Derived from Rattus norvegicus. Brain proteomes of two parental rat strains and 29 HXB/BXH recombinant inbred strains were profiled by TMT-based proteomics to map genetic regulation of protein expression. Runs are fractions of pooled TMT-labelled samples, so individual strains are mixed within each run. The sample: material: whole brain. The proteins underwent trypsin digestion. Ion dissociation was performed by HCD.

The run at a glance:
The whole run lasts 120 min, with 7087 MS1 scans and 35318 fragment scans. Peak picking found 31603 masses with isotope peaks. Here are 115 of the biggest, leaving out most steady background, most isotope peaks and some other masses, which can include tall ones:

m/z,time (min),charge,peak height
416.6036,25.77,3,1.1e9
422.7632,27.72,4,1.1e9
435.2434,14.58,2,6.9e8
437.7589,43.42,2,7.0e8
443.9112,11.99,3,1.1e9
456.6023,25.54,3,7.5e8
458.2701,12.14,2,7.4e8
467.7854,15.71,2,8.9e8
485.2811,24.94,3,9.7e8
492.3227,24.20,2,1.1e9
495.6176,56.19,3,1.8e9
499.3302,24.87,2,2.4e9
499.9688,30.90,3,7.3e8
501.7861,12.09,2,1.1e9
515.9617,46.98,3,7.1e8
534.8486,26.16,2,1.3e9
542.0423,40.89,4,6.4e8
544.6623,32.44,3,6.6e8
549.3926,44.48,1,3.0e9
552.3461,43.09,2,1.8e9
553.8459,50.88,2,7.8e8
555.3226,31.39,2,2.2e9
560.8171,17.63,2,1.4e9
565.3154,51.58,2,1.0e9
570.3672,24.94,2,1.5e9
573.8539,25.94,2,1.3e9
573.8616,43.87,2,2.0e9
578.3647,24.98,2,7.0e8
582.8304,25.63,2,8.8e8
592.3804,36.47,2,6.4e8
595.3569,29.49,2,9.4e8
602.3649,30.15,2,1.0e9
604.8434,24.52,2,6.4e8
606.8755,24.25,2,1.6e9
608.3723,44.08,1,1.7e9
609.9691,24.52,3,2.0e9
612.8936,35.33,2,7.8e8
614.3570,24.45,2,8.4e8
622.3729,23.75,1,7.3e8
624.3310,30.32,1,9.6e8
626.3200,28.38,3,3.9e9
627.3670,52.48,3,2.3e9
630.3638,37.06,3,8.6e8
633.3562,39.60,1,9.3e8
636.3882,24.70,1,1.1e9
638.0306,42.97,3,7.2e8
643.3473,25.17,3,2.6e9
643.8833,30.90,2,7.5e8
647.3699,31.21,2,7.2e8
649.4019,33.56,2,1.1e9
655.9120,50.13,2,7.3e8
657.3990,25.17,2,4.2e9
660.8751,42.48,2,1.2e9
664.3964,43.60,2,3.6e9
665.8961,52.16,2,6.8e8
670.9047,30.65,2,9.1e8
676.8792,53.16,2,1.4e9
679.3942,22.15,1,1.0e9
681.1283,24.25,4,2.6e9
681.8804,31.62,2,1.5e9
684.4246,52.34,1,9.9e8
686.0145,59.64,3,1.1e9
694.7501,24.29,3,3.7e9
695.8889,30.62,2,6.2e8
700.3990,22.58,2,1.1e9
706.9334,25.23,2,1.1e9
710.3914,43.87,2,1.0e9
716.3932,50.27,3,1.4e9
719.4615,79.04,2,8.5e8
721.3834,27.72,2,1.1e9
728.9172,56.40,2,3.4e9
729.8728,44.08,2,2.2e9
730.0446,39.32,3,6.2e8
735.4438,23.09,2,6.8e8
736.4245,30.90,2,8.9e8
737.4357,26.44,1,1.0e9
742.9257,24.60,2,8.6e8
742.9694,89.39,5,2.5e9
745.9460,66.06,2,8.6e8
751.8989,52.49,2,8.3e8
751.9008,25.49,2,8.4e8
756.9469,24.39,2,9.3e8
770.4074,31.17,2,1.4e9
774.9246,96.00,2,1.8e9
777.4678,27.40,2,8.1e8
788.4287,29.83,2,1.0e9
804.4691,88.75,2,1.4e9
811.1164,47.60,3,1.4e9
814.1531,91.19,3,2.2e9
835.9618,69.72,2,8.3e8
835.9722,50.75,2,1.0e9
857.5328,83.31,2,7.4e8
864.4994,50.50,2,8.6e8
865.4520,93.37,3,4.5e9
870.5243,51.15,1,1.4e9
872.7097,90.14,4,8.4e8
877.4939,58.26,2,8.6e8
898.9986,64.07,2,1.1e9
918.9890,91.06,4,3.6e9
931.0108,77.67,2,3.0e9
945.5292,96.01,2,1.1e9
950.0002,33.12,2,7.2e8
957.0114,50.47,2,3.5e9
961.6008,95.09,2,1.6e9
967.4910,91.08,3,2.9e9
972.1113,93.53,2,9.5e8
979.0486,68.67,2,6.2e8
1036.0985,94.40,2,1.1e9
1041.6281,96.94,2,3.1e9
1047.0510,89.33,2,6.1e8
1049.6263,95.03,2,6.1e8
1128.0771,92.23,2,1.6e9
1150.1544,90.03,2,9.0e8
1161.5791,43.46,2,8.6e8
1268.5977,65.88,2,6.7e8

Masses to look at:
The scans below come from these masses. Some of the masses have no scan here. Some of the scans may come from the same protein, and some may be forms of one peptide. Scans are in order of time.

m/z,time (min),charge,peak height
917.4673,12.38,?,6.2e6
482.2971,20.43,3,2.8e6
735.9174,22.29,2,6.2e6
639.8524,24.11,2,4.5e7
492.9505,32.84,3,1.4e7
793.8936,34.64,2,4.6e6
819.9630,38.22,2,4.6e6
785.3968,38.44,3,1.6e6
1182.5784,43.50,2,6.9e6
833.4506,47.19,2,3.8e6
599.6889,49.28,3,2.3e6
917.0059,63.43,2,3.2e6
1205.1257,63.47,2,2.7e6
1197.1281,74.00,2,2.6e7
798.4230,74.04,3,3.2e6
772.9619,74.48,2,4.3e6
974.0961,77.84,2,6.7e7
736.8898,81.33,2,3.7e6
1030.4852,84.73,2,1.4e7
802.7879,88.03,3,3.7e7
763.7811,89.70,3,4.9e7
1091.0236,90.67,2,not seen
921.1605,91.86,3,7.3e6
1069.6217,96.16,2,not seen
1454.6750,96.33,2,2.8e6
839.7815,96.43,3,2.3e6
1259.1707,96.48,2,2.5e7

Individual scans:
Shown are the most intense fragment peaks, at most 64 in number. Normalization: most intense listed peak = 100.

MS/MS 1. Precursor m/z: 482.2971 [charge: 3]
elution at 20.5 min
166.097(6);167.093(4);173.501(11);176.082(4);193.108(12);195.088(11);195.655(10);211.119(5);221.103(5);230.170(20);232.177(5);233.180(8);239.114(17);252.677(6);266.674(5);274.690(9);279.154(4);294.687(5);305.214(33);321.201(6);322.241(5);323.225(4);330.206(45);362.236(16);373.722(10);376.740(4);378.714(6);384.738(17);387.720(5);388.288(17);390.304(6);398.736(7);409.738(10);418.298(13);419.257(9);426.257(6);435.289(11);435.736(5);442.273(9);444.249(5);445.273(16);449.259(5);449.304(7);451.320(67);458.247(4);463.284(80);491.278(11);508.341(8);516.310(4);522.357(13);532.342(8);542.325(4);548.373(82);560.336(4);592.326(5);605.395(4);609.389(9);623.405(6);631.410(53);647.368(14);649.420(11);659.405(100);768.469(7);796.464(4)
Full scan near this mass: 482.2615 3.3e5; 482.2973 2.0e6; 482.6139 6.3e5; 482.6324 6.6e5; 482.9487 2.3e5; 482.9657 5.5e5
Assignments:
m/z 659.405: b4+
m/z 548.373: y2+
m/z 463.284: b2+
m/z 451.320: y1+
m/z 631.410: y3-H2O+
m/z 305.214: whole tag
m/z 384.738: y4-H2O++
m/z 239.114: int. HT
m/z 445.273: b2-H2O+
m/z 362.236: b1+
m/z 435.289: a2+
m/z 649.420: y3+
m/z 274.690: y2++
m/z 532.342: a3+
m/z 768.469: y4-H2O+
m/z 398.736: b5++
m/z 221.103: int. HT-H2O
m/z 211.119: int. HT-CO
m/z 449.259: b6++
m/z 542.325: y7++
m/z 560.336: b3+
m/z 796.464: b5+
Best hit: [+304.2071]-GTPVHTPK[+304.2071] (confidence 99%)
Source protein: BR serine/threonine kinase 2 (Brsk2, A0A8I5ZLC7)

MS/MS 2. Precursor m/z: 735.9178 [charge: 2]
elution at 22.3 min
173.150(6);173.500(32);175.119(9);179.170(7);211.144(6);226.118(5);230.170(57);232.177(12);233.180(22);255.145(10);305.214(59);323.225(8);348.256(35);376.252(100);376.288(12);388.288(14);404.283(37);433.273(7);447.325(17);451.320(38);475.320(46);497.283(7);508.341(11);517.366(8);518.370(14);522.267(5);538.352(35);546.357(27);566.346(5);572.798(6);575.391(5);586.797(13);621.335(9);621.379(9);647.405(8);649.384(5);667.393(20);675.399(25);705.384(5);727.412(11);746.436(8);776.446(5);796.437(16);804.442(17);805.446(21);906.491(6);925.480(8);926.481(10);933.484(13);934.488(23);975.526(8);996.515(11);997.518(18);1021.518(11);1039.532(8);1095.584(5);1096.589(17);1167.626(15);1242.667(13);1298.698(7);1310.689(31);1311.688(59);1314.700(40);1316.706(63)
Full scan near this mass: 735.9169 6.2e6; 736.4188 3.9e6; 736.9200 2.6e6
Assignments:
m/z 376.252: b1+
m/z 305.214: whole tag
m/z 475.320: b2+
m/z 451.320: y1+
m/z 348.256: a1+
m/z 538.352: y2+
m/z 546.357: b3+
m/z 675.399: b4+
m/z 667.393: y3+
m/z 804.442: b5+
m/z 447.325: a2+
m/z 796.437: y4+
m/z 933.484: b6+
m/z 996.515: y6+
m/z 926.481: y5+ iso1
m/z 925.480: y5+
m/z 647.405: a4+
m/z 649.384: y3-H2O+
m/z 1095.584: y7+
m/z 776.446: a5+
Best hit: [+304.2071]-AVAEEESK[+304.2071] (confidence 99%)
Source protein: Zinc finger protein 622 like 1 (Zfp622l1, A0ABK0LLS1)

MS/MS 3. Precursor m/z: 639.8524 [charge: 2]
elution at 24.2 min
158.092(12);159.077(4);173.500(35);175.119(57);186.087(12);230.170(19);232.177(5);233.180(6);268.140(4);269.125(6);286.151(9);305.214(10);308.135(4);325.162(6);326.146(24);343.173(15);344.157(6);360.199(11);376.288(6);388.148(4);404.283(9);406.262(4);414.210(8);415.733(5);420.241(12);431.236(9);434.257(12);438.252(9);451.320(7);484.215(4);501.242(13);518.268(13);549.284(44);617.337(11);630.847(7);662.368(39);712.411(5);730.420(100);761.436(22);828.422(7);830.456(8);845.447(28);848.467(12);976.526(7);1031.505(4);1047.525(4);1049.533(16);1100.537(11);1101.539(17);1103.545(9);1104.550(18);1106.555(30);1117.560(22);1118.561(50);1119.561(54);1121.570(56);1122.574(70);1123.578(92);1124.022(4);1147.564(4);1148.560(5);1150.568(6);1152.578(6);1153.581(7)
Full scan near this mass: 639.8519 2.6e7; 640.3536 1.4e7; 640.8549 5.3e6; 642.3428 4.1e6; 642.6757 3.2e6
Assignments:
m/z 730.420: y7+
m/z 175.119: y1+
m/z 549.284: b2+
m/z 662.368: b3+
m/z 845.447: y8+
m/z 761.436: b4+
m/z 343.173: y3-NH3+
m/z 501.242: y5-NH3+
m/z 518.268: y5+
m/z 434.257: b1+
m/z 848.467: b5+
m/z 158.092: y1-NH3+
m/z 360.199: y3+
m/z 617.337: y6+
m/z 305.214: whole tag
m/z 431.236: y4+
m/z 286.151: y2-NH3+
m/z 830.456: b5-H2O+
m/z 414.210: y4-NH3+
m/z 976.526: b7+
m/z 828.422: y8-NH3+
m/z 630.847: p-H2O++
m/z 344.157: int. SAGQ
m/z 712.411: y7-H2O+
m/z 406.262: a1+
Best hit: [+304.2071]-EDLVSAGQR (confidence 99%)
Source protein: Capping protein inhibiting regulator of actin dynamics (Cracd, A0ABK0LCY4)

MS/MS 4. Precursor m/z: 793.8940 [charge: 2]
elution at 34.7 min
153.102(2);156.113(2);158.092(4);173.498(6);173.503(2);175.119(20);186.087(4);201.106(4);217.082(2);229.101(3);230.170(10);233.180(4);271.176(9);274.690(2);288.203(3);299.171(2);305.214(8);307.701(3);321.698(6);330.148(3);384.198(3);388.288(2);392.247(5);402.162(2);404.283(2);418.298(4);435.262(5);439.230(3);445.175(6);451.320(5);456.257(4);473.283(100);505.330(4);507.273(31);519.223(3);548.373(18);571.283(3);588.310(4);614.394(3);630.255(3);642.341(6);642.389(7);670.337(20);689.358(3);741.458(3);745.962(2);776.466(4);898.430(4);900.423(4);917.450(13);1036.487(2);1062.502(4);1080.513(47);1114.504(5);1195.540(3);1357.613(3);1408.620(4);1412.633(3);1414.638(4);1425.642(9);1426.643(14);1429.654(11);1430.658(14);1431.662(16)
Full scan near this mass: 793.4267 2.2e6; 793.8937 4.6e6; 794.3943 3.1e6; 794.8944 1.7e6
Assignments:
m/z 473.283: y4+
m/z 1080.513: y9+
m/z 507.273: b2+
m/z 670.337: b3+
m/z 175.119: y1+
m/z 917.450: y8+
m/z 271.176: y2-NH3+
m/z 305.214: whole tag
m/z 642.341: a3+
m/z 445.175: int. PMTD
m/z 392.247: b1+
m/z 1114.504: b7+
m/z 898.430: b5+
m/z 186.087: int. GQ
m/z 158.092: y1-NH3+
m/z 201.106: int. PM-CO
m/z 1062.502: y9-H2O+
m/z 900.423: y8-NH3+
m/z 456.257: y4-NH3+
m/z 588.310: y5+
m/z 630.255: int. PMTDGQ
m/z 571.283: y5-NH3+
m/z 229.101: int. PM
m/z 689.358: y6+
m/z 288.203: y2+
m/z 1195.540: y10+
m/z 330.148: int. PMT
m/z 217.082: int. TD
m/z 299.171: int. GQL
m/z 402.162: int. TDGQ
Best hit: [+304.2071]-SDYPMTDGQLR (confidence 99%)
Source protein: Ubiquitin domain-containing protein 1 (Ubtd1, Q68FV8)

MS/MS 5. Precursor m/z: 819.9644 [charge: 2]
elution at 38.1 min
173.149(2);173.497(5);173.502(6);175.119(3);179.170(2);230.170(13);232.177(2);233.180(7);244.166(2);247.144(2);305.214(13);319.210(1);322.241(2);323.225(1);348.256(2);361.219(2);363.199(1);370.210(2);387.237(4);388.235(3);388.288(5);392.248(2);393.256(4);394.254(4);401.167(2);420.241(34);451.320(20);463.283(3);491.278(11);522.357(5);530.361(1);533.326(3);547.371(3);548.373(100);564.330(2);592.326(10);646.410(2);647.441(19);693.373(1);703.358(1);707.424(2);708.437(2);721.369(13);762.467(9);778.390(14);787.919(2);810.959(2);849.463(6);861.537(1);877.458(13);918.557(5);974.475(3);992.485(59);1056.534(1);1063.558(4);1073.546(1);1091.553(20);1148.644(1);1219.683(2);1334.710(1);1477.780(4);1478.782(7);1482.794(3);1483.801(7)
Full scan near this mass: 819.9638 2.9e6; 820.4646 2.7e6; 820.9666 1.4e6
Assignments:
m/z 548.373: y2+
m/z 992.485: b7+
m/z 420.241: b1+
m/z 1091.553: b8+
m/z 451.320: y1+
m/z 647.441: y3+
m/z 778.390: b5+
m/z 305.214: whole tag
m/z 877.458: b6+
m/z 721.369: b4+
m/z 491.278: b2+
m/z 592.326: b3+
m/z 762.467: y4+
m/z 849.463: a6+
m/z 918.557: y6+
m/z 1063.558: a8+
m/z 974.475: b7-H2O+
m/z 463.283: a2+
m/z 392.248: a1+
m/z 810.959: p-H2O++
m/z 564.330: a3+
m/z 1219.683: y9+
m/z 401.167: int. EGVD
m/z 703.358: b4-H2O+
m/z 861.537: y5+
m/z 1148.644: y8+
m/z 693.373: a4+
m/z 1073.546: b8-H2O+
m/z 530.361: y2-H2O+
Best hit: [+304.2071]-DATEGVDVPK[+304.2071] (confidence 99%)
Source protein: Integrator complex subunit 12 (Ints12, Q68FR3)

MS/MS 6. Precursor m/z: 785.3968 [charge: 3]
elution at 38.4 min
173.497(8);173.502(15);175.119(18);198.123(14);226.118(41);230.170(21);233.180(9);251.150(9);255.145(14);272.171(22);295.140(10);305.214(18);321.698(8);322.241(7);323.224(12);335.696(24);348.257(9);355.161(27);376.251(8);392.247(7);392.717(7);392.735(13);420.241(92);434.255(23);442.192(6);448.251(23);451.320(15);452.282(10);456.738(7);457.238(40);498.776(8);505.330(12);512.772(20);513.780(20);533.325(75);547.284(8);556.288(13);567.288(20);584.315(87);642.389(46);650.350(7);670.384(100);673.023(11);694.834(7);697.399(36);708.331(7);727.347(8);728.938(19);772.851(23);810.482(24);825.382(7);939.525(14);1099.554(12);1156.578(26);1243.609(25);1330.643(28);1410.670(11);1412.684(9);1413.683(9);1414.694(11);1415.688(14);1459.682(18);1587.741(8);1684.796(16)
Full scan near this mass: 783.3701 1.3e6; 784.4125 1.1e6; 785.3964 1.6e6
Assignments:
m/z 670.384: b3+
m/z 420.241: b1+
m/z 584.315: y5+
m/z 533.325: b2+
m/z 642.389: a3+
m/z 226.118: int. PQ
m/z 697.399: y6+
m/z 1330.643: y12+
m/z 355.161: int. PQE
m/z 1156.578: y10+
m/z 1243.609: y11+
m/z 810.482: y7+
m/z 335.696: b3++
m/z 448.251: b5++
m/z 772.851: b11++
m/z 272.171: y2+
m/z 512.772: b6++
m/z 567.288: y5-NH3+
m/z 1459.682: y13+
m/z 305.214: whole tag
m/z 175.119: y1+
m/z 1684.796: y15+
m/z 255.145: y2-NH3+
m/z 198.123: int. PQ-CO
m/z 939.525: y8+
m/z 556.288: b7++
m/z 505.330: a2+
m/z 1099.554: y9+
m/z 251.150: int. LH
m/z 1587.741: y14+
m/z 547.284: b7-H2O++
m/z 708.331: b10++
m/z 392.247: a1+
m/z 442.192: int. PQES
Best hit: [+304.2071]-DLHPQESSGC[+57.0215]EILPSQPR (confidence 99%)
Source protein: Amyloid beta precursor protein binding family B member 2 (Apbb2, A0A8I6A9I8)

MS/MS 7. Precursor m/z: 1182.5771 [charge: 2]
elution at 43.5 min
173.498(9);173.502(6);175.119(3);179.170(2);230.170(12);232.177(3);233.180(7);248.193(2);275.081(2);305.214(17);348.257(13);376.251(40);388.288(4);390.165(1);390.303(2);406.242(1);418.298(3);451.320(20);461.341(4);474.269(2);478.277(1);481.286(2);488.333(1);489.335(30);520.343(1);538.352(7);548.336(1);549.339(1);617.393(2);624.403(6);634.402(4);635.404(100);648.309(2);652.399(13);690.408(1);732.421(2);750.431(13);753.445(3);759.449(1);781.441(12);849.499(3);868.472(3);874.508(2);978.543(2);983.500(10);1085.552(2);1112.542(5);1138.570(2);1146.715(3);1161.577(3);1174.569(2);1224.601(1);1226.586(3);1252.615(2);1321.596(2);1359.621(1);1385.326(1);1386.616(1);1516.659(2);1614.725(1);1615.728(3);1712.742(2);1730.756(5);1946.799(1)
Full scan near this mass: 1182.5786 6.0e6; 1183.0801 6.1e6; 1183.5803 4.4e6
Assignments:
m/z 635.404: y3+
m/z 376.251: b1+
m/z 489.335: b2+
m/z 451.320: y1+
m/z 305.214: whole tag
m/z 750.431: y4+
m/z 348.257: a1+
m/z 652.399: b3+
m/z 781.441: b4+
m/z 983.500: b6+
m/z 538.352: y2+
m/z 624.403: a3+
m/z 1112.542: b7+
m/z 461.341: a2+
m/z 868.472: b5+
m/z 1226.586: b8+
m/z 849.499: y5+
m/z 753.445: a4+
m/z 617.393: y3-H2O+
m/z 275.081: int. NC[+57.0215]
m/z 732.421: y4-H2O+
m/z 1252.615: y8+
m/z 978.543: y6+
m/z 1138.570: y7+
m/z 1614.725: b11+
m/z 520.343: y2-H2O+
m/z 1386.616: b9+
Best hit: [+304.2071]-ALYESDENC[+57.0215]EVDPSK[+304.2071] (confidence 99%)
Source protein: Disabled homolog 2-interacting protein (Dab2ip, Q6P730)

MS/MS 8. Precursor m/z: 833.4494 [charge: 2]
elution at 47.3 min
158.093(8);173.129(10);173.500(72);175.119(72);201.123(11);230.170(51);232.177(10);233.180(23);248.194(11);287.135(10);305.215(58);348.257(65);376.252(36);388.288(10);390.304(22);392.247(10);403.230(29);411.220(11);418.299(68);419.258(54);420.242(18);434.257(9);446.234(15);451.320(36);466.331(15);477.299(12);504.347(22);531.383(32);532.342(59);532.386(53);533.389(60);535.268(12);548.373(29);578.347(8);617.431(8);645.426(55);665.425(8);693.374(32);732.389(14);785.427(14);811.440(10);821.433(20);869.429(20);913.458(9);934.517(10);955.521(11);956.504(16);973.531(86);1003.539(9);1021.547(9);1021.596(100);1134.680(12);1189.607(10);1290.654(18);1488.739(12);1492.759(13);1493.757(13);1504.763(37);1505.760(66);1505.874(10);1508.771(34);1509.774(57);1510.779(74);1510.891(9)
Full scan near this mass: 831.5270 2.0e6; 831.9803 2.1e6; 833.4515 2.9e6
Assignments:
m/z 973.531: y8+
m/z 175.119: y1+
m/z 348.257: a1+
m/z 305.215: whole tag
m/z 376.252: b1+
m/z 693.374: b4+
m/z 403.230: y3+
m/z 821.433: b5+
m/z 1290.654: y11+
m/z 956.504: y8-NH3+
m/z 732.389: y6+
m/z 477.299: b2+
m/z 955.521: y8-H2O+
m/z 287.135: y2-NH3+
m/z 1189.607: y10+
m/z 934.517: b6+
m/z 1003.539: b7-H2O+
m/z 1021.547: b7+
m/z 158.093: y1-NH3+
m/z 578.347: b3+
Best hit: [+304.2071]-ATTDQLSLEVER (confidence 99%)
Source protein: Spectrin repeat containing nuclear envelope protein 1 (Syne1, A0ABK0LEP2)

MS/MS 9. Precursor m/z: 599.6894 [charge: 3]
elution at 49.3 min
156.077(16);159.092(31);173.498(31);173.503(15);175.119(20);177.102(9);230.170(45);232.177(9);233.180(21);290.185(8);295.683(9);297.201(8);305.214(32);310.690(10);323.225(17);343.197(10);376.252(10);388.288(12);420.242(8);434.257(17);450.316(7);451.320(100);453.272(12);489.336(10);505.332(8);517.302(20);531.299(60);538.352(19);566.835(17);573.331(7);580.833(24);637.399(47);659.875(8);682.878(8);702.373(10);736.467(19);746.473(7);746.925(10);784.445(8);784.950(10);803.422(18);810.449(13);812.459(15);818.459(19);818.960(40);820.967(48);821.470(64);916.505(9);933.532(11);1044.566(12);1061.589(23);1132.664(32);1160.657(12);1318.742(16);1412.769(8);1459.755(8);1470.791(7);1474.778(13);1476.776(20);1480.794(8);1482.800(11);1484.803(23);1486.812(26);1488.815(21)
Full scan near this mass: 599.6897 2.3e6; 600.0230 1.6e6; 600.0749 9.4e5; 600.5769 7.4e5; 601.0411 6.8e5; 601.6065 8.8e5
Assignments:
m/z 451.320: y1+
m/z 531.299: b6++
m/z 637.399: y2+
m/z 305.214: whole tag
m/z 1132.664: a7+
m/z 159.092: immonium W
m/z 580.833: b7++
m/z 1061.589: b6+
m/z 736.467: y3+
m/z 803.422: b4-NH3+
m/z 434.257: b1+
m/z 1044.566: b6-NH3+
m/z 1160.657: b7+
m/z 933.532: b5+
m/z 343.197: int. TLQ
m/z 702.373: b3-NH3+
m/z 310.690: y2-NH3++
m/z 295.683: b2++
m/z 916.505: b5-NH3+
m/z 573.331: b2-NH3+
Best hit: [+304.2071]-ERETLQVWK[+304.2071] (confidence 99%)
Source protein: N-acylglucosamine 2-epimerase (Renbp, P51607)

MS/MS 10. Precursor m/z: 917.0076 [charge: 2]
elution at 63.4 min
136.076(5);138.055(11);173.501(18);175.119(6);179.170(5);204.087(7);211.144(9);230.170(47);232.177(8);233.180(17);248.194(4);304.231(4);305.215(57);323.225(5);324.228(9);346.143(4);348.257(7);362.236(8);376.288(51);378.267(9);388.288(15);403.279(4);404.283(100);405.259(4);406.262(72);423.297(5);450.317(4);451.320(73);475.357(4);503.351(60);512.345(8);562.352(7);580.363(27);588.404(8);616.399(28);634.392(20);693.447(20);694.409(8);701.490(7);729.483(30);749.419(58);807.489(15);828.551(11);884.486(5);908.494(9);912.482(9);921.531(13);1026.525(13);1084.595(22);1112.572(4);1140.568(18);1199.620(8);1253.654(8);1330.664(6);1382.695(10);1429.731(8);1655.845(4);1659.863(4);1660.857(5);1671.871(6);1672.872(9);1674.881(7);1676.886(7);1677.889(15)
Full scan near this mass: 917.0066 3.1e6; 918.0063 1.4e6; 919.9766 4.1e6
Assignments:
m/z 404.283: b1+
m/z 451.320: y1+
m/z 503.351: b2+
m/z 749.419: b4+
m/z 305.215: whole tag
m/z 376.288: a1+
m/z 580.363: y2+
m/z 1084.595: y6+
m/z 634.392: b3+
m/z 693.447: y3+
m/z 1140.568: b7+
m/z 807.489: y4+
m/z 1026.525: b6+
m/z 921.531: y5+
m/z 1382.695: b9+
m/z 912.482: b5+
m/z 908.494: p-NH3++
m/z 1429.731: y9+
m/z 1253.654: b8+
m/z 1199.620: y7+
m/z 562.352: y2-H2O+
m/z 1330.664: y8+
m/z 884.486: a5+
m/z 136.076: immonium Y
m/z 475.357: a2+
m/z 346.143: int. VMD
m/z 1112.572: a7+
Best hit: [+304.2071]-VVMDYNNLEK[+304.2071] (confidence 99%)
Source protein: Purine nucleoside phosphorylase (Pnp, P85973)

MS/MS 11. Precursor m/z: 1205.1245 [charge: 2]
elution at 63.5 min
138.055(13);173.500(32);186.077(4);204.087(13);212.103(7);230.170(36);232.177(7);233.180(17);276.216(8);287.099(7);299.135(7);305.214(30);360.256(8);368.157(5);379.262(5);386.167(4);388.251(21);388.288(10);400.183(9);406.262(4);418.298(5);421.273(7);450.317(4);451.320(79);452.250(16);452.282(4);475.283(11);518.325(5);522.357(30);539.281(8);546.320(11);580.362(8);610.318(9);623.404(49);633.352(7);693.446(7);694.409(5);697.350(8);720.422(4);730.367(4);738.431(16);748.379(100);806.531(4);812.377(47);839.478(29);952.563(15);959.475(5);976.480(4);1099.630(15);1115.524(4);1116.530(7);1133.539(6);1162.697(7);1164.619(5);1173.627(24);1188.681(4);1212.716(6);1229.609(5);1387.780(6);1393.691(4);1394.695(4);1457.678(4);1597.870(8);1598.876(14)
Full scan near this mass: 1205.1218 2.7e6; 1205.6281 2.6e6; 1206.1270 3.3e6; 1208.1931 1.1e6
Assignments:
m/z 748.379: b5-CH4SO+
m/z 451.320: y1+
m/z 623.404: y3+
m/z 812.377: b5+
m/z 305.214: whole tag
m/z 522.357: y2+
m/z 839.478: y5+
m/z 738.431: y4+
m/z 452.250: b1+
m/z 1099.630: y7+
m/z 952.563: y6+
m/z 1598.876: y12+ iso1
m/z 546.320: b3-CH4SO+
m/z 475.283: b2-CH4SO+
m/z 610.318: b3+
m/z 1597.870: y12+
m/z 539.281: b2+
m/z 697.350: b4+
m/z 299.135: int. PNS
m/z 633.352: b4-CH4SO+
m/z 1133.539: b9-CH4SO+
m/z 1212.716: y8+
m/z 959.475: b7-CH4SO+
m/z 386.167: int. PNSS
m/z 1394.695: b11-CH4SO+ iso1
m/z 720.422: y4-H2O+
m/z 1393.691: b11-CH4SO+
m/z 1457.678: b11+
Best hit: [+304.2071]-M[+15.9949]SASDPNSSIFLTDTAK[+304.2071] (confidence 99%)
Source protein: Tryptophan--tRNA ligase, cytoplasmic (Wars1, Q6P7B0)

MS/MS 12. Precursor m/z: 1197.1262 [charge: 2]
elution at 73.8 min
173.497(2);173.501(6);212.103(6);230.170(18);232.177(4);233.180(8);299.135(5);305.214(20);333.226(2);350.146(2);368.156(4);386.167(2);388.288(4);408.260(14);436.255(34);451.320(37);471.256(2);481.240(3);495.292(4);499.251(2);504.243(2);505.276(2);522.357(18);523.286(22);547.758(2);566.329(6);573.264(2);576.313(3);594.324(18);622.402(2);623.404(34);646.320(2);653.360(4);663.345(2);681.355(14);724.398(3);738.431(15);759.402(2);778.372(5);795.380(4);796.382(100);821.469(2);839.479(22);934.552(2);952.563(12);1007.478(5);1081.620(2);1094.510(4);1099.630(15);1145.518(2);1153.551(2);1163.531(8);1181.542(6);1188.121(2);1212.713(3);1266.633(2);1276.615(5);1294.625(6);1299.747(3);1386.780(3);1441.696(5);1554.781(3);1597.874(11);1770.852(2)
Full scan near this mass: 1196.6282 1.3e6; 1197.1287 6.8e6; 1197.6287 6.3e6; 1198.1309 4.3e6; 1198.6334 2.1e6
Compared with scan 11, the neutral mass is about 16.00 Da lighter. The peaks in common include scan 11's y2+, y3+, y4+, y5+, y6+, y7+, y8+ and y12+. Shifted by that mass: scan 11's b1+ to 436.255, b2+ to 523.286, b3+ to 594.324, b4+ to 681.355, b5+ to 796.382.
Assignments:
m/z 796.382: b5+
m/z 451.320: y1+
m/z 436.255: b1+
m/z 623.404: y3+
m/z 839.479: y5+
m/z 523.286: b2+
m/z 305.214: whole tag
m/z 594.324: b3+
m/z 522.357: y2+
m/z 1099.630: y7+
m/z 738.431: y4+
m/z 681.355: b4+
m/z 408.260: a1+
m/z 952.563: y6+
m/z 1597.874: y12+
m/z 1163.531: b9-H2O+
m/z 1181.542: b9+
m/z 1294.625: b10+
m/z 566.329: a3+
m/z 212.103: int. PN
m/z 1007.478: b7+
m/z 299.135: int. PNS
m/z 778.372: b5-H2O+
m/z 1276.615: b10-H2O+
m/z 1441.696: b11+
m/z 653.360: a4+
m/z 1094.510: b8+
m/z 495.292: a2+
m/z 1212.713: y8+
m/z 1386.780: y10+
m/z 1554.781: b12+
m/z 576.313: b3-H2O+
m/z 1299.747: y9+
m/z 386.167: int. PNSS
m/z 1266.633: a10+
m/z 499.251: int. PNSSI
m/z 1081.620: y7-H2O+
m/z 1188.121: p-H2O++
m/z 821.469: y5-H2O+
m/z 1153.551: a9+
m/z 1770.852: b14+
m/z 646.320: int. PNSSIF
m/z 663.345: b4-H2O+
m/z 934.552: y6-H2O+
m/z 505.276: b2-H2O+
Best hit: [+304.2071]-MSASDPNSSIFLTDTAK[+304.2071] (confidence 99%)
Source protein: Tryptophan--tRNA ligase, cytoplasmic (Wars1, Q6P7B0)

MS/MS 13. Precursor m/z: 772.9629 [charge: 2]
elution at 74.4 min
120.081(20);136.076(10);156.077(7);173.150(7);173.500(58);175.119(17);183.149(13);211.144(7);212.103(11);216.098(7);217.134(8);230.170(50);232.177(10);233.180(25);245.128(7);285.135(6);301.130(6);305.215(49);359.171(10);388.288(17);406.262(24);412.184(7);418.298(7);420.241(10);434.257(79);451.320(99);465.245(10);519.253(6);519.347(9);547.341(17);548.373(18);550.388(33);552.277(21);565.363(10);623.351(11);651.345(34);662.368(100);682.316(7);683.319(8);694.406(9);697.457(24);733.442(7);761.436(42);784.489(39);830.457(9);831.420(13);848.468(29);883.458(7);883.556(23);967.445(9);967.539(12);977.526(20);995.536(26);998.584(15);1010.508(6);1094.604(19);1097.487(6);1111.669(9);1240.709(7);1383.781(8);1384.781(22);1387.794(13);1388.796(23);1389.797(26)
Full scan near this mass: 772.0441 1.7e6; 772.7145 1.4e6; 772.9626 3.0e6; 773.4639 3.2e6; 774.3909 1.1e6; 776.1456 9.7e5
Assignments:
m/z 662.368: b3+
m/z 451.320: y1+
m/z 434.257: b1+
m/z 305.215: whole tag
m/z 761.436: b4+
m/z 784.489: y4+
m/z 550.388: y2+
m/z 848.468: b5+
m/z 995.536: b6+
m/z 406.262: a1+
m/z 697.457: y3+
m/z 883.556: y5+
m/z 120.081: immonium F
m/z 977.526: b6-H2O+
m/z 1094.604: b7+
m/z 547.341: b2+
m/z 998.584: y6+
m/z 967.539: a6+
m/z 830.457: b5-H2O+
m/z 519.347: a2+
m/z 1111.669: y7+
m/z 733.442: a4+
Best hit: [+304.2071]-EIDVSFVK[+304.2071] (confidence 99%)
Source protein: Ephrin type-B receptor 1 (Ephb1, P09759)

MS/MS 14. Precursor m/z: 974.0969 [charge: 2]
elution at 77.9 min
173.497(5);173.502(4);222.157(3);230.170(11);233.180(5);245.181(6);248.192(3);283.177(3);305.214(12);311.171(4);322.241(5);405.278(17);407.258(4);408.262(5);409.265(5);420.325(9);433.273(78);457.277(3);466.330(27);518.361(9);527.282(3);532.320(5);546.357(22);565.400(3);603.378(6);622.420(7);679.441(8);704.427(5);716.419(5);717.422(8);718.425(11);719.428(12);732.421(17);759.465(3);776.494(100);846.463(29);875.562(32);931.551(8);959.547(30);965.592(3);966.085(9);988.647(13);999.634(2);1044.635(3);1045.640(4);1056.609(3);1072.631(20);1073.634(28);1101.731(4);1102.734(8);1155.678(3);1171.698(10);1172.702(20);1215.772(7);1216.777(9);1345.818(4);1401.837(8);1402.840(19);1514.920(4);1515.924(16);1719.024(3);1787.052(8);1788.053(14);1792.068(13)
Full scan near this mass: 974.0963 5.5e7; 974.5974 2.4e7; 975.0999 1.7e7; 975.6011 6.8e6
Assignments:
m/z 776.494: y4+
m/z 875.562: y5+
m/z 959.547: b6+
m/z 846.463: b5+
m/z 1072.631: b7+
m/z 732.421: b4+
m/z 988.647: y6+
m/z 305.214: whole tag
m/z 1171.698: b8+
m/z 1216.777: y8+ iso1
m/z 679.441: y3+
m/z 1215.772: y8+
m/z 1101.731: y7+
m/z 965.592: p-NH3++
m/z 759.465: y4-NH3+
Best hit: [+304.2071]-GRDVNLLVPLDK[+304.2071] (confidence 85%); [+304.2071]-QIGENLIVPGGIK[+304.2071] picked at isotope +1 (confidence 10%)
Different peptides fit this precursor.
Source protein: Fibronectin type-III domain-containing protein (LOC120099144, A0ABK0M2A7)

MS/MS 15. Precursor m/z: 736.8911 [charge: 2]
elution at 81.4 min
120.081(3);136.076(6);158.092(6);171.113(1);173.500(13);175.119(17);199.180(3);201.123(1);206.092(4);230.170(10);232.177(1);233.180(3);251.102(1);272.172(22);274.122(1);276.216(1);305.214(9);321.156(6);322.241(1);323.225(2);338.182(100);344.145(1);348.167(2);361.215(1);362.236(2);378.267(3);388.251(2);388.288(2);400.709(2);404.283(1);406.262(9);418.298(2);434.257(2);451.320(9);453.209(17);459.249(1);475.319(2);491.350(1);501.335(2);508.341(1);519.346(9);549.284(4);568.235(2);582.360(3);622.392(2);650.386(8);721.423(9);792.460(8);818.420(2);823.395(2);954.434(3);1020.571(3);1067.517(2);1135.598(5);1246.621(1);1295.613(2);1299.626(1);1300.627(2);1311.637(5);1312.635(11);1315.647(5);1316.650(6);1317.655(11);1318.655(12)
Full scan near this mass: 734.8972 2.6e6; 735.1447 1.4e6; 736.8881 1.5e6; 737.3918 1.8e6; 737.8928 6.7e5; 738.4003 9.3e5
Assignments:
m/z 338.182: y2+
m/z 175.119: y1+
m/z 453.209: y3+
m/z 305.214: whole tag
m/z 721.423: b4+
m/z 519.346: b2+
m/z 406.262: b1+
m/z 650.386: b3+
m/z 792.460: b5+
m/z 321.156: y2-NH3+
m/z 136.076: immonium Y
m/z 158.092: y1-NH3+
m/z 1135.598: b8+
m/z 1020.571: b7+
m/z 378.267: a1+
m/z 954.434: y8+
m/z 1067.517: y9+
m/z 501.335: b2-H2O+
m/z 823.395: y7+
m/z 568.235: y4+
m/z 622.392: a3+
m/z 274.122: int. MAA
m/z 491.350: a2+
m/z 344.145: int. LDD
Best hit: [+304.2071]-TLMAALDDYR (confidence 99%)
Source protein: Rho family-interacting cell polarization regulator 1 (Ripor1, Q4FZU8)

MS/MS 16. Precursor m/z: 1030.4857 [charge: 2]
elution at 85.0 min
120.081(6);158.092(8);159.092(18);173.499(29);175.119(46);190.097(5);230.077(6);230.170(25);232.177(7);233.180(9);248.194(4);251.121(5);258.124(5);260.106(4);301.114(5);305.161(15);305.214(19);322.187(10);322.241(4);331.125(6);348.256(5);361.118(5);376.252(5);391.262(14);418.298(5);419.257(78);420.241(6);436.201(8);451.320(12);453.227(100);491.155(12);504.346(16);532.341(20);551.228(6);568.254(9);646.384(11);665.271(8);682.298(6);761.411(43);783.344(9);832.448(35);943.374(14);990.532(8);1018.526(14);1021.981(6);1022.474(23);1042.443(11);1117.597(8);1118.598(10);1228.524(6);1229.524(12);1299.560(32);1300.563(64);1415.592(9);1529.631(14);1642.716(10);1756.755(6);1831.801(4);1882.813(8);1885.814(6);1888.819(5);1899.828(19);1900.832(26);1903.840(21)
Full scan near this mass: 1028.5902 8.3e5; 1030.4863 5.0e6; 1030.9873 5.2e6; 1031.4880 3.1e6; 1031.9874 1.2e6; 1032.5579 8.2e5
Assignments:
m/z 453.227: y3+
m/z 419.257: b1+
m/z 175.119: y1+
m/z 761.411: b4+
m/z 832.448: b5+
m/z 1299.560: y10+
m/z 532.341: b2+
m/z 305.214: whole tag
m/z 159.092: immonium W
m/z 504.346: a2+
m/z 305.161: y2-NH3+
m/z 943.374: y7+
m/z 1018.526: b6+
m/z 391.262: a1+
m/z 491.155: int. C[+57.0215]TND
m/z 646.384: b3+
m/z 1042.443: y8+
m/z 1118.598: b7+ iso1
m/z 322.187: y2+
m/z 568.254: y4+
m/z 783.344: y6+
m/z 665.271: y5-NH3+
m/z 158.092: y1-NH3+
m/z 1117.597: b7+
m/z 436.201: y3-NH3+
m/z 990.532: a6+
m/z 120.081: immonium F
m/z 1228.524: y9+
m/z 230.077: int. ND
m/z 1021.981: p-NH3++
m/z 331.125: int. TND
m/z 682.298: y5+
m/z 551.228: y4-NH3+
m/z 301.114: int. NDA
m/z 258.124: int. AW
m/z 361.118: int. NDM
m/z 260.106: int. VC[+57.0215]
Best hit: [+304.2071]-NINDAWVC[+57.0215]TNDMFR (confidence 99%)
Source protein: Nuclear transport factor 2 (Nutf2, P61972)

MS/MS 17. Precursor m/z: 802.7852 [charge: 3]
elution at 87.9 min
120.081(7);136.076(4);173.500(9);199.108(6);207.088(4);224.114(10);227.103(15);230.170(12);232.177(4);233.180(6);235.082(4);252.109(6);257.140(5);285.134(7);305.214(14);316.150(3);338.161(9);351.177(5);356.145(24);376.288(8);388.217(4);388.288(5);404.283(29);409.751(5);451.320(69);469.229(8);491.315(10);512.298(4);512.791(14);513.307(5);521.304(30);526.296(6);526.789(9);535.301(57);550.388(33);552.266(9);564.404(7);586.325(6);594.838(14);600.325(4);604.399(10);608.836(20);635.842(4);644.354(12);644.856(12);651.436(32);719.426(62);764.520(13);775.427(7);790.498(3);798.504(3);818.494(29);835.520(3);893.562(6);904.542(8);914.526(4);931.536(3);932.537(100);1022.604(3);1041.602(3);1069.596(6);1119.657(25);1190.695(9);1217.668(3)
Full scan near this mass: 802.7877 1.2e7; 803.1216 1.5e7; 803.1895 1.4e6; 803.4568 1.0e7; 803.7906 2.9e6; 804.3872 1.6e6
Assignments:
m/z 932.537: b6+
m/z 451.320: y1+
m/z 719.426: b4+
m/z 535.301: b7++
m/z 550.388: y2+
m/z 651.436: y3+
m/z 818.494: b5+
m/z 404.283: b1+
m/z 1119.657: y7+
m/z 356.145: int. PEE
m/z 608.836: b8++
m/z 227.103: int. PE
m/z 305.214: whole tag
m/z 764.520: y4+
m/z 644.856: b9++ iso1
m/z 644.354: b9++
m/z 491.315: b2+
m/z 224.114: int. NH-CO
m/z 604.399: b3+
m/z 1190.695: y8+
m/z 526.789: b7-NH3++
m/z 469.229: int. PEEL
m/z 376.288: a1+
m/z 904.542: a6+
m/z 285.134: int. HF
m/z 120.081: immonium F
m/z 199.108: int. PE-CO
m/z 252.109: int. NH
m/z 1069.596: b7+
m/z 526.296: b7-H2O++
m/z 893.562: y5+
m/z 257.140: int. HF-CO
m/z 351.177: int. VNH
m/z 600.325: b8-NH3++
m/z 635.842: b9-NH3++
m/z 914.526: b6-H2O+
m/z 1022.604: y6+
m/z 790.498: a5+
m/z 1041.602: a7+
m/z 316.150: int. SLD
Best hit: [+304.2071]-VSLDVNHFAPEELTVK[+304.2071] (confidence 99%)
Source protein: Heat shock protein beta-1 (Hspb1, P42930)

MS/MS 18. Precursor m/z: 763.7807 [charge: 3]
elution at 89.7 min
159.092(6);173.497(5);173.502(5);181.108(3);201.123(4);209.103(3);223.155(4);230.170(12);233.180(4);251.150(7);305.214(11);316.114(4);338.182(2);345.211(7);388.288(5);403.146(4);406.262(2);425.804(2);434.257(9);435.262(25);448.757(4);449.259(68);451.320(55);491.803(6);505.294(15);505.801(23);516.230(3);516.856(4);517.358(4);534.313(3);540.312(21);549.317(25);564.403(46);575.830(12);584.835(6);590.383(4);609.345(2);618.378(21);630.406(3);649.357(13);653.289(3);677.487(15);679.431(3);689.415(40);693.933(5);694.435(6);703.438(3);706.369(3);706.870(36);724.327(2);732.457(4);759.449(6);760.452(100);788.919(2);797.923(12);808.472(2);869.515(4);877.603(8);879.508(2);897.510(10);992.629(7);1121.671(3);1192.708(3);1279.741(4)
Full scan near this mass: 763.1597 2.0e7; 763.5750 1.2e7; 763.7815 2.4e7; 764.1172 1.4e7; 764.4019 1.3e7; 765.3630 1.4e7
Assignments:
m/z 760.452: b5+
m/z 449.259: b6++
m/z 451.320: y1+
m/z 564.403: y2+
m/z 689.415: b4+
m/z 706.870: b11++
m/z 549.317: b8++
m/z 505.801: b7++
m/z 540.312: b8-H2O++
m/z 618.378: b3+
m/z 677.487: y3+
m/z 505.294: b2+
m/z 649.357: b10++
m/z 575.830: b9-H2O++
m/z 797.923: b13-H2O++
m/z 305.214: whole tag
m/z 897.510: b6+
m/z 434.257: b1+
m/z 877.603: y5+
m/z 251.150: int. HL
m/z 992.629: y6+
m/z 584.835: b9++
m/z 201.123: int. LS
m/z 223.155: int. HL-CO
m/z 1279.741: y9+
m/z 590.383: a3+
m/z 869.515: a6+
m/z 316.114: int. AED
m/z 403.146: int. SAED
m/z 732.457: a5+
m/z 1121.671: y7+
m/z 209.103: int. AH
m/z 181.108: int. AH-CO
m/z 1192.708: y8+
m/z 879.508: b6-H2O+
m/z 406.262: a1+
m/z 338.182: int. HLS
Best hit: [+304.2071]-EALAAHLSAEDISILK[+304.2071] (confidence 99%)
Source protein: Spectrin repeat containing nuclear envelope protein 1 (Syne1, A0ABK0LEP2)

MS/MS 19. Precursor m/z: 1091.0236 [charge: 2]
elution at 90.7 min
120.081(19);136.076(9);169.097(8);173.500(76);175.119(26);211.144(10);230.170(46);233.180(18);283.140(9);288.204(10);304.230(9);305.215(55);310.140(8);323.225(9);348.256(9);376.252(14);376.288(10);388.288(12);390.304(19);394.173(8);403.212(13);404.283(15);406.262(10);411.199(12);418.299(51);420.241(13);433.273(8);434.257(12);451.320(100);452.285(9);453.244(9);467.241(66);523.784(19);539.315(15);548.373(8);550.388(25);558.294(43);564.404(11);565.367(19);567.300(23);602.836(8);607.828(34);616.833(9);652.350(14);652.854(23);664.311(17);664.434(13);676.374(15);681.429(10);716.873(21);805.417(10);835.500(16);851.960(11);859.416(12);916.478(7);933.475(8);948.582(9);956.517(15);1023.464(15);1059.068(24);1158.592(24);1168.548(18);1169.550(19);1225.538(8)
Assignments:
m/z 305.215: whole tag
m/z 175.119: y1+
m/z 1158.592: y10+
m/z 664.311: b3+
m/z 1023.464: b6+
m/z 956.517: y8+
m/z 434.257: b1+
m/z 406.262: a1+
m/z 1225.538: b8+
Best hit: [+304.2071]-EDDMLDMAPLLQENSR (confidence 90%)
Source protein: Ferredoxin-2, mitochondrial (Fdx2, A6JNN6)

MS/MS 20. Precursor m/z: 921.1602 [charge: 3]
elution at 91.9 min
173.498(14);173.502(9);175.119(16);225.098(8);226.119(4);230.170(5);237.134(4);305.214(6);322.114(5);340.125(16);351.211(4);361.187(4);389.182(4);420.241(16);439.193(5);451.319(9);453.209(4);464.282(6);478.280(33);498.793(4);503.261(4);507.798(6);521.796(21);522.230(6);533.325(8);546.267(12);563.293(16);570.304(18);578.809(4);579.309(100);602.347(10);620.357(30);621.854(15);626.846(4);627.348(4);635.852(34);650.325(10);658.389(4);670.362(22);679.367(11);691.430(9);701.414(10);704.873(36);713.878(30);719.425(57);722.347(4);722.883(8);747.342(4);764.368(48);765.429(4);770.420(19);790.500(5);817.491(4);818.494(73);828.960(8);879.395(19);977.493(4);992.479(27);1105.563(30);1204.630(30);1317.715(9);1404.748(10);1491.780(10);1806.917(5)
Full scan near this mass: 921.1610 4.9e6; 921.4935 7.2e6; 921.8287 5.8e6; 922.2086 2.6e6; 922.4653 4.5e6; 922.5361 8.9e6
Assignments:
m/z 579.309: b8++
m/z 818.494: b5+
m/z 719.425: b4+
m/z 764.368: y7+
m/z 635.852: b9++
m/z 478.280: b6++
m/z 713.878: b11-H2O++
m/z 620.357: b3+
m/z 1204.630: y11+
m/z 1105.563: y10+
m/z 992.479: y9+
m/z 670.362: b10-H2O++
m/z 521.796: b7++
m/z 879.395: y8+
m/z 770.420: b12-H2O++
m/z 570.304: b8-H2O++
m/z 420.241: b1+
m/z 563.293: y5+
m/z 175.119: y1+
m/z 340.125: int. HSD
m/z 546.267: y5-NH3+
m/z 679.367: b10++
m/z 1491.780: y14+
m/z 602.347: b3-H2O+
m/z 701.414: b4-H2O+
m/z 650.325: y6+
m/z 1404.748: y13+
m/z 1317.715: y12+
m/z 691.430: a4+
m/z 225.098: int. HS
m/z 828.960: b13++
m/z 722.883: b11++
m/z 533.325: b2+
m/z 305.214: whole tag
m/z 439.193: int. VHSD
m/z 1806.917: y17+
m/z 322.114: int. HSD-H2O
m/z 790.500: a5+
m/z 237.134: int. VH
m/z 453.209: int. HSDL
m/z 389.182: int. PGAY
m/z 226.119: int. PGA
m/z 747.342: y7-NH3+
m/z 627.348: b9-H2O++ iso1
m/z 626.846: b9-H2O++
Best hit: [+304.2071]-DLSVVHSDLSSIVILDNSPGAYR (confidence 99%)
Source protein: CTD nuclear envelope phosphatase 1 (Ctdnep1, Q3B7T6)

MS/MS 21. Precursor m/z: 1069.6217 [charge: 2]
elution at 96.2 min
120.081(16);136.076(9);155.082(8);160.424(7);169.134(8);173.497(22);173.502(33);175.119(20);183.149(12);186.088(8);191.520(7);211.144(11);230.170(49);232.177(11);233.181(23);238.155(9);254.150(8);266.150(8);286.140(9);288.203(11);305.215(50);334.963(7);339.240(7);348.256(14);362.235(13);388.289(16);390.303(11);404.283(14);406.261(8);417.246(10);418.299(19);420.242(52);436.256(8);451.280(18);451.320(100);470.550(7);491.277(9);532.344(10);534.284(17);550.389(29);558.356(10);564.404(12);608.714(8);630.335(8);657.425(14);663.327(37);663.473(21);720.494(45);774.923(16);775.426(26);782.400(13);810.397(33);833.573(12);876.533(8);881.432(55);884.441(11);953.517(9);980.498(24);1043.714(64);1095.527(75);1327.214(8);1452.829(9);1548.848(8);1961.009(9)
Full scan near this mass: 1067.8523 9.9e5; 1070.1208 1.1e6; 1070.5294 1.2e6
Assignments:
m/z 451.320: y1+
m/z 1095.527: b7+
m/z 1043.714: y7+
m/z 881.432: b5+
m/z 420.242: b1+
m/z 305.215: whole tag
m/z 720.494: y4+
m/z 663.327: b3+
m/z 810.397: b4+
m/z 550.389: y2+
m/z 980.498: b6+
m/z 663.473: y3+
m/z 534.284: b2+
m/z 120.081: immonium F
m/z 782.400: a4+
m/z 183.149: int. PI-CO
m/z 833.573: y5+
m/z 211.144: int. PI
m/z 286.140: int. AVD
Best hit: [+304.2071]-DNEFAVDPILGLVK[+304.2071] (confidence 99%)
Source protein: Protocadherin Fat 3 (Fat3, Q8R508)

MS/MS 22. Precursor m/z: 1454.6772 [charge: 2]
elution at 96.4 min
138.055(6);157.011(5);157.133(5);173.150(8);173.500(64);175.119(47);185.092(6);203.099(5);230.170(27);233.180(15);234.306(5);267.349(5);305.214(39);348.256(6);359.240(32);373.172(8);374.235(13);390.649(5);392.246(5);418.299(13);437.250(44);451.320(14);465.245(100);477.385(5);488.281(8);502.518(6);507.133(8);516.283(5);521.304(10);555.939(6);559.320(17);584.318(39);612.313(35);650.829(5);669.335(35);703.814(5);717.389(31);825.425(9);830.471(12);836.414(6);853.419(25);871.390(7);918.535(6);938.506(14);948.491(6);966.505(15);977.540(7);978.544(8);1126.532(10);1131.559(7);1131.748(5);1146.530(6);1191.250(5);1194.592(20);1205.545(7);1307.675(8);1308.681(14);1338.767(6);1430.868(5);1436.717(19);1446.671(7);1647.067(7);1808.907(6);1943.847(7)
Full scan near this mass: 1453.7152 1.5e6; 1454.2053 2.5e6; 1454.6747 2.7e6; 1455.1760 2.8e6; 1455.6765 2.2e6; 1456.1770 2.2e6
Assignments:
m/z 465.245: b1+
m/z 175.119: y1+
m/z 437.250: a1+
m/z 584.318: a2+
m/z 305.214: whole tag
m/z 612.313: b2+
m/z 669.335: b3+
m/z 359.240: y3+
m/z 717.389: y7+
m/z 853.419: b5+
m/z 1194.592: y11+
m/z 1436.717: y13+
m/z 559.320: y5+
m/z 966.505: b6+
m/z 938.506: a6+
m/z 830.471: y8+
m/z 1126.532: b7+
m/z 825.425: a5+
m/z 488.281: y4+
m/z 373.172: int. TAEA
m/z 507.133: int. C[+57.0215]C[+57.0215]AD
m/z 1307.675: y12+
m/z 977.540: y9+
m/z 948.491: b6-H2O+
m/z 185.092: int. PS
Best hit: [+304.2071]-C[+57.0215]FGPSIC[+57.0215]C[+57.0215]ADELGC[+57.0215]FLGTAEALR (confidence 99%)
Source protein: Vasopressin-neurophysin 2-copeptin (Avp, P01186)

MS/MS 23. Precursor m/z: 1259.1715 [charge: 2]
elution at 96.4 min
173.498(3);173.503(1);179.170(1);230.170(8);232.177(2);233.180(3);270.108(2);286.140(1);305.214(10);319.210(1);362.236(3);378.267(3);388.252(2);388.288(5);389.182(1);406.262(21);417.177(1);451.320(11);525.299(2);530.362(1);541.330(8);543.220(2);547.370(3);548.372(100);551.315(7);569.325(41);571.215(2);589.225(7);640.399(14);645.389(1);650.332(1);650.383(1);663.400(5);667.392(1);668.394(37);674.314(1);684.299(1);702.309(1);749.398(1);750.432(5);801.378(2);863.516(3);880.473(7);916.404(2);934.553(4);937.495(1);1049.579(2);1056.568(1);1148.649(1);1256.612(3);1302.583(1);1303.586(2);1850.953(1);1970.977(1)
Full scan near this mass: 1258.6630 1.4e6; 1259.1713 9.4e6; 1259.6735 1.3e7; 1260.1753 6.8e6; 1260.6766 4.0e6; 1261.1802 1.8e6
Assignments:
m/z 548.372: y2+
m/z 569.325: b2+
m/z 668.394: b3+
m/z 406.262: b1+
m/z 640.399: a3+
m/z 451.320: y1+
m/z 305.214: whole tag
m/z 541.330: a2+
m/z 880.473: b5+
m/z 589.225: int. PDGFGD
m/z 551.315: b2-H2O+
m/z 663.400: y3+
m/z 750.432: y4+
m/z 934.553: y6+
m/z 1256.612: b9+
m/z 378.267: a1+
m/z 863.516: y5+
m/z 1049.579: y7+
m/z 270.108: int. PDG
m/z 937.495: b6+
m/z 530.362: y2-H2O+
m/z 650.383: b3-H2O+
m/z 645.389: y3-H2O+
m/z 417.177: int. PDGF
m/z 286.140: int. GDI
m/z 1148.649: y8+
Best hit: [+304.2071]-TYVPDGFGDIVDALSDPK[+304.2071] (confidence 99%)
Source protein: 1-phosphatidylinositol 4,5-bisphosphate phosphodiesterase beta-4 (Plcb4, Q9QW07)

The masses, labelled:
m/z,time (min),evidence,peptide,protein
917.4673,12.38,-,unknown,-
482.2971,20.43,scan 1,[+304.2071]-GTPVHTPK[+304.2071],Brsk2
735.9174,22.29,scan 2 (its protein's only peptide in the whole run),[+304.2071]-AVAEEESK[+304.2071],Zfp622l1 (rests on one peptide)
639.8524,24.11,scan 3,[+304.2071]-EDLVSAGQR,Cracd
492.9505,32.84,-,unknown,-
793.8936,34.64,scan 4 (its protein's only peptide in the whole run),[+304.2071]-SDYPMTDGQLR,Ubtd1 (rests on one peptide)
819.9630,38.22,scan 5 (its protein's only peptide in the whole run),[+304.2071]-DATEGVDVPK[+304.2071],Ints12 (rests on one peptide)
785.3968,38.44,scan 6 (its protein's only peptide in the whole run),[+304.2071]-DLHPQESSGC[+57.0215]EILPSQPR,Apbb2 (rests on one peptide)
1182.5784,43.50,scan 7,[+304.2071]-ALYESDENC[+57.0215]EVDPSK[+304.2071],Dab2ip
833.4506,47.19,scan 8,[+304.2071]-ATTDQLSLEVER,Syne1
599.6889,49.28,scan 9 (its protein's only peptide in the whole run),[+304.2071]-ERETLQVWK[+304.2071],Renbp (rests on one peptide)
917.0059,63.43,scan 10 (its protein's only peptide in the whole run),[+304.2071]-VVMDYNNLEK[+304.2071],Pnp (rests on one peptide)
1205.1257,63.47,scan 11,[+304.2071]-M[+15.9949]SASDPNSSIFLTDTAK[+304.2071],Wars1
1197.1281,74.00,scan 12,[+304.2071]-MSASDPNSSIFLTDTAK[+304.2071],Wars1
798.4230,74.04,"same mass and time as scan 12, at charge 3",[+304.2071]-MSASDPNSSIFLTDTAK[+304.2071],Wars1
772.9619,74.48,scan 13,[+304.2071]-EIDVSFVK[+304.2071],Ephb1
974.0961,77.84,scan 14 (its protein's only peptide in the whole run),[+304.2071]-GRDVNLLVPLDK[+304.2071],Fibronectin type-III domain-containing protein (A0ABK0M2A7) (rests on one peptide)
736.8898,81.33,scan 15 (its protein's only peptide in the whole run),[+304.2071]-TLMAALDDYR,Ripor1 (rests on one peptide)
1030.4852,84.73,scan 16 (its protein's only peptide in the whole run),[+304.2071]-NINDAWVC[+57.0215]TNDMFR,Nutf2 (rests on one peptide)
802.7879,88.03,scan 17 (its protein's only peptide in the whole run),[+304.2071]-VSLDVNHFAPEELTVK[+304.2071],Hspb1 (rests on one peptide)
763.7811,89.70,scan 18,[+304.2071]-EALAAHLSAEDISILK[+304.2071],Syne1
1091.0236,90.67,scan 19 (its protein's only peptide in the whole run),[+304.2071]-EDDMLDMAPLLQENSR,Fdx2 (rests on one peptide)
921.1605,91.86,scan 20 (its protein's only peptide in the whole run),[+304.2071]-DLSVVHSDLSSIVILDNSPGAYR,Ctdnep1 (rests on one peptide)
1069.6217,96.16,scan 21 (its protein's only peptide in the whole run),[+304.2071]-DNEFAVDPILGLVK[+304.2071],Fat3 (rests on one peptide)
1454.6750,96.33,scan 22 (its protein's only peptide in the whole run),[+304.2071]-C[+57.0215]FGPSIC[+57.0215]C[+57.0215]ADELGC[+57.0215]FLGTAEALR,Avp (rests on one peptide)
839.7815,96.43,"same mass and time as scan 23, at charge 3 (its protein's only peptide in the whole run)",[+304.2071]-TYVPDGFGDIVDALSDPK[+304.2071],Plcb4 (rests on one peptide)
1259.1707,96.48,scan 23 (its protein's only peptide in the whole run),[+304.2071]-TYVPDGFGDIVDALSDPK[+304.2071],Plcb4 (rests on one peptide)

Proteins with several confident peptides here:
- Scans 8 and 18: 2 peptides of Spectrin repeat containing nuclear envelope protein 1 (Syne1, A0ABK0LEP2). These scans cover residues 1938-1949 and 7739-7754 of its 8820 residues.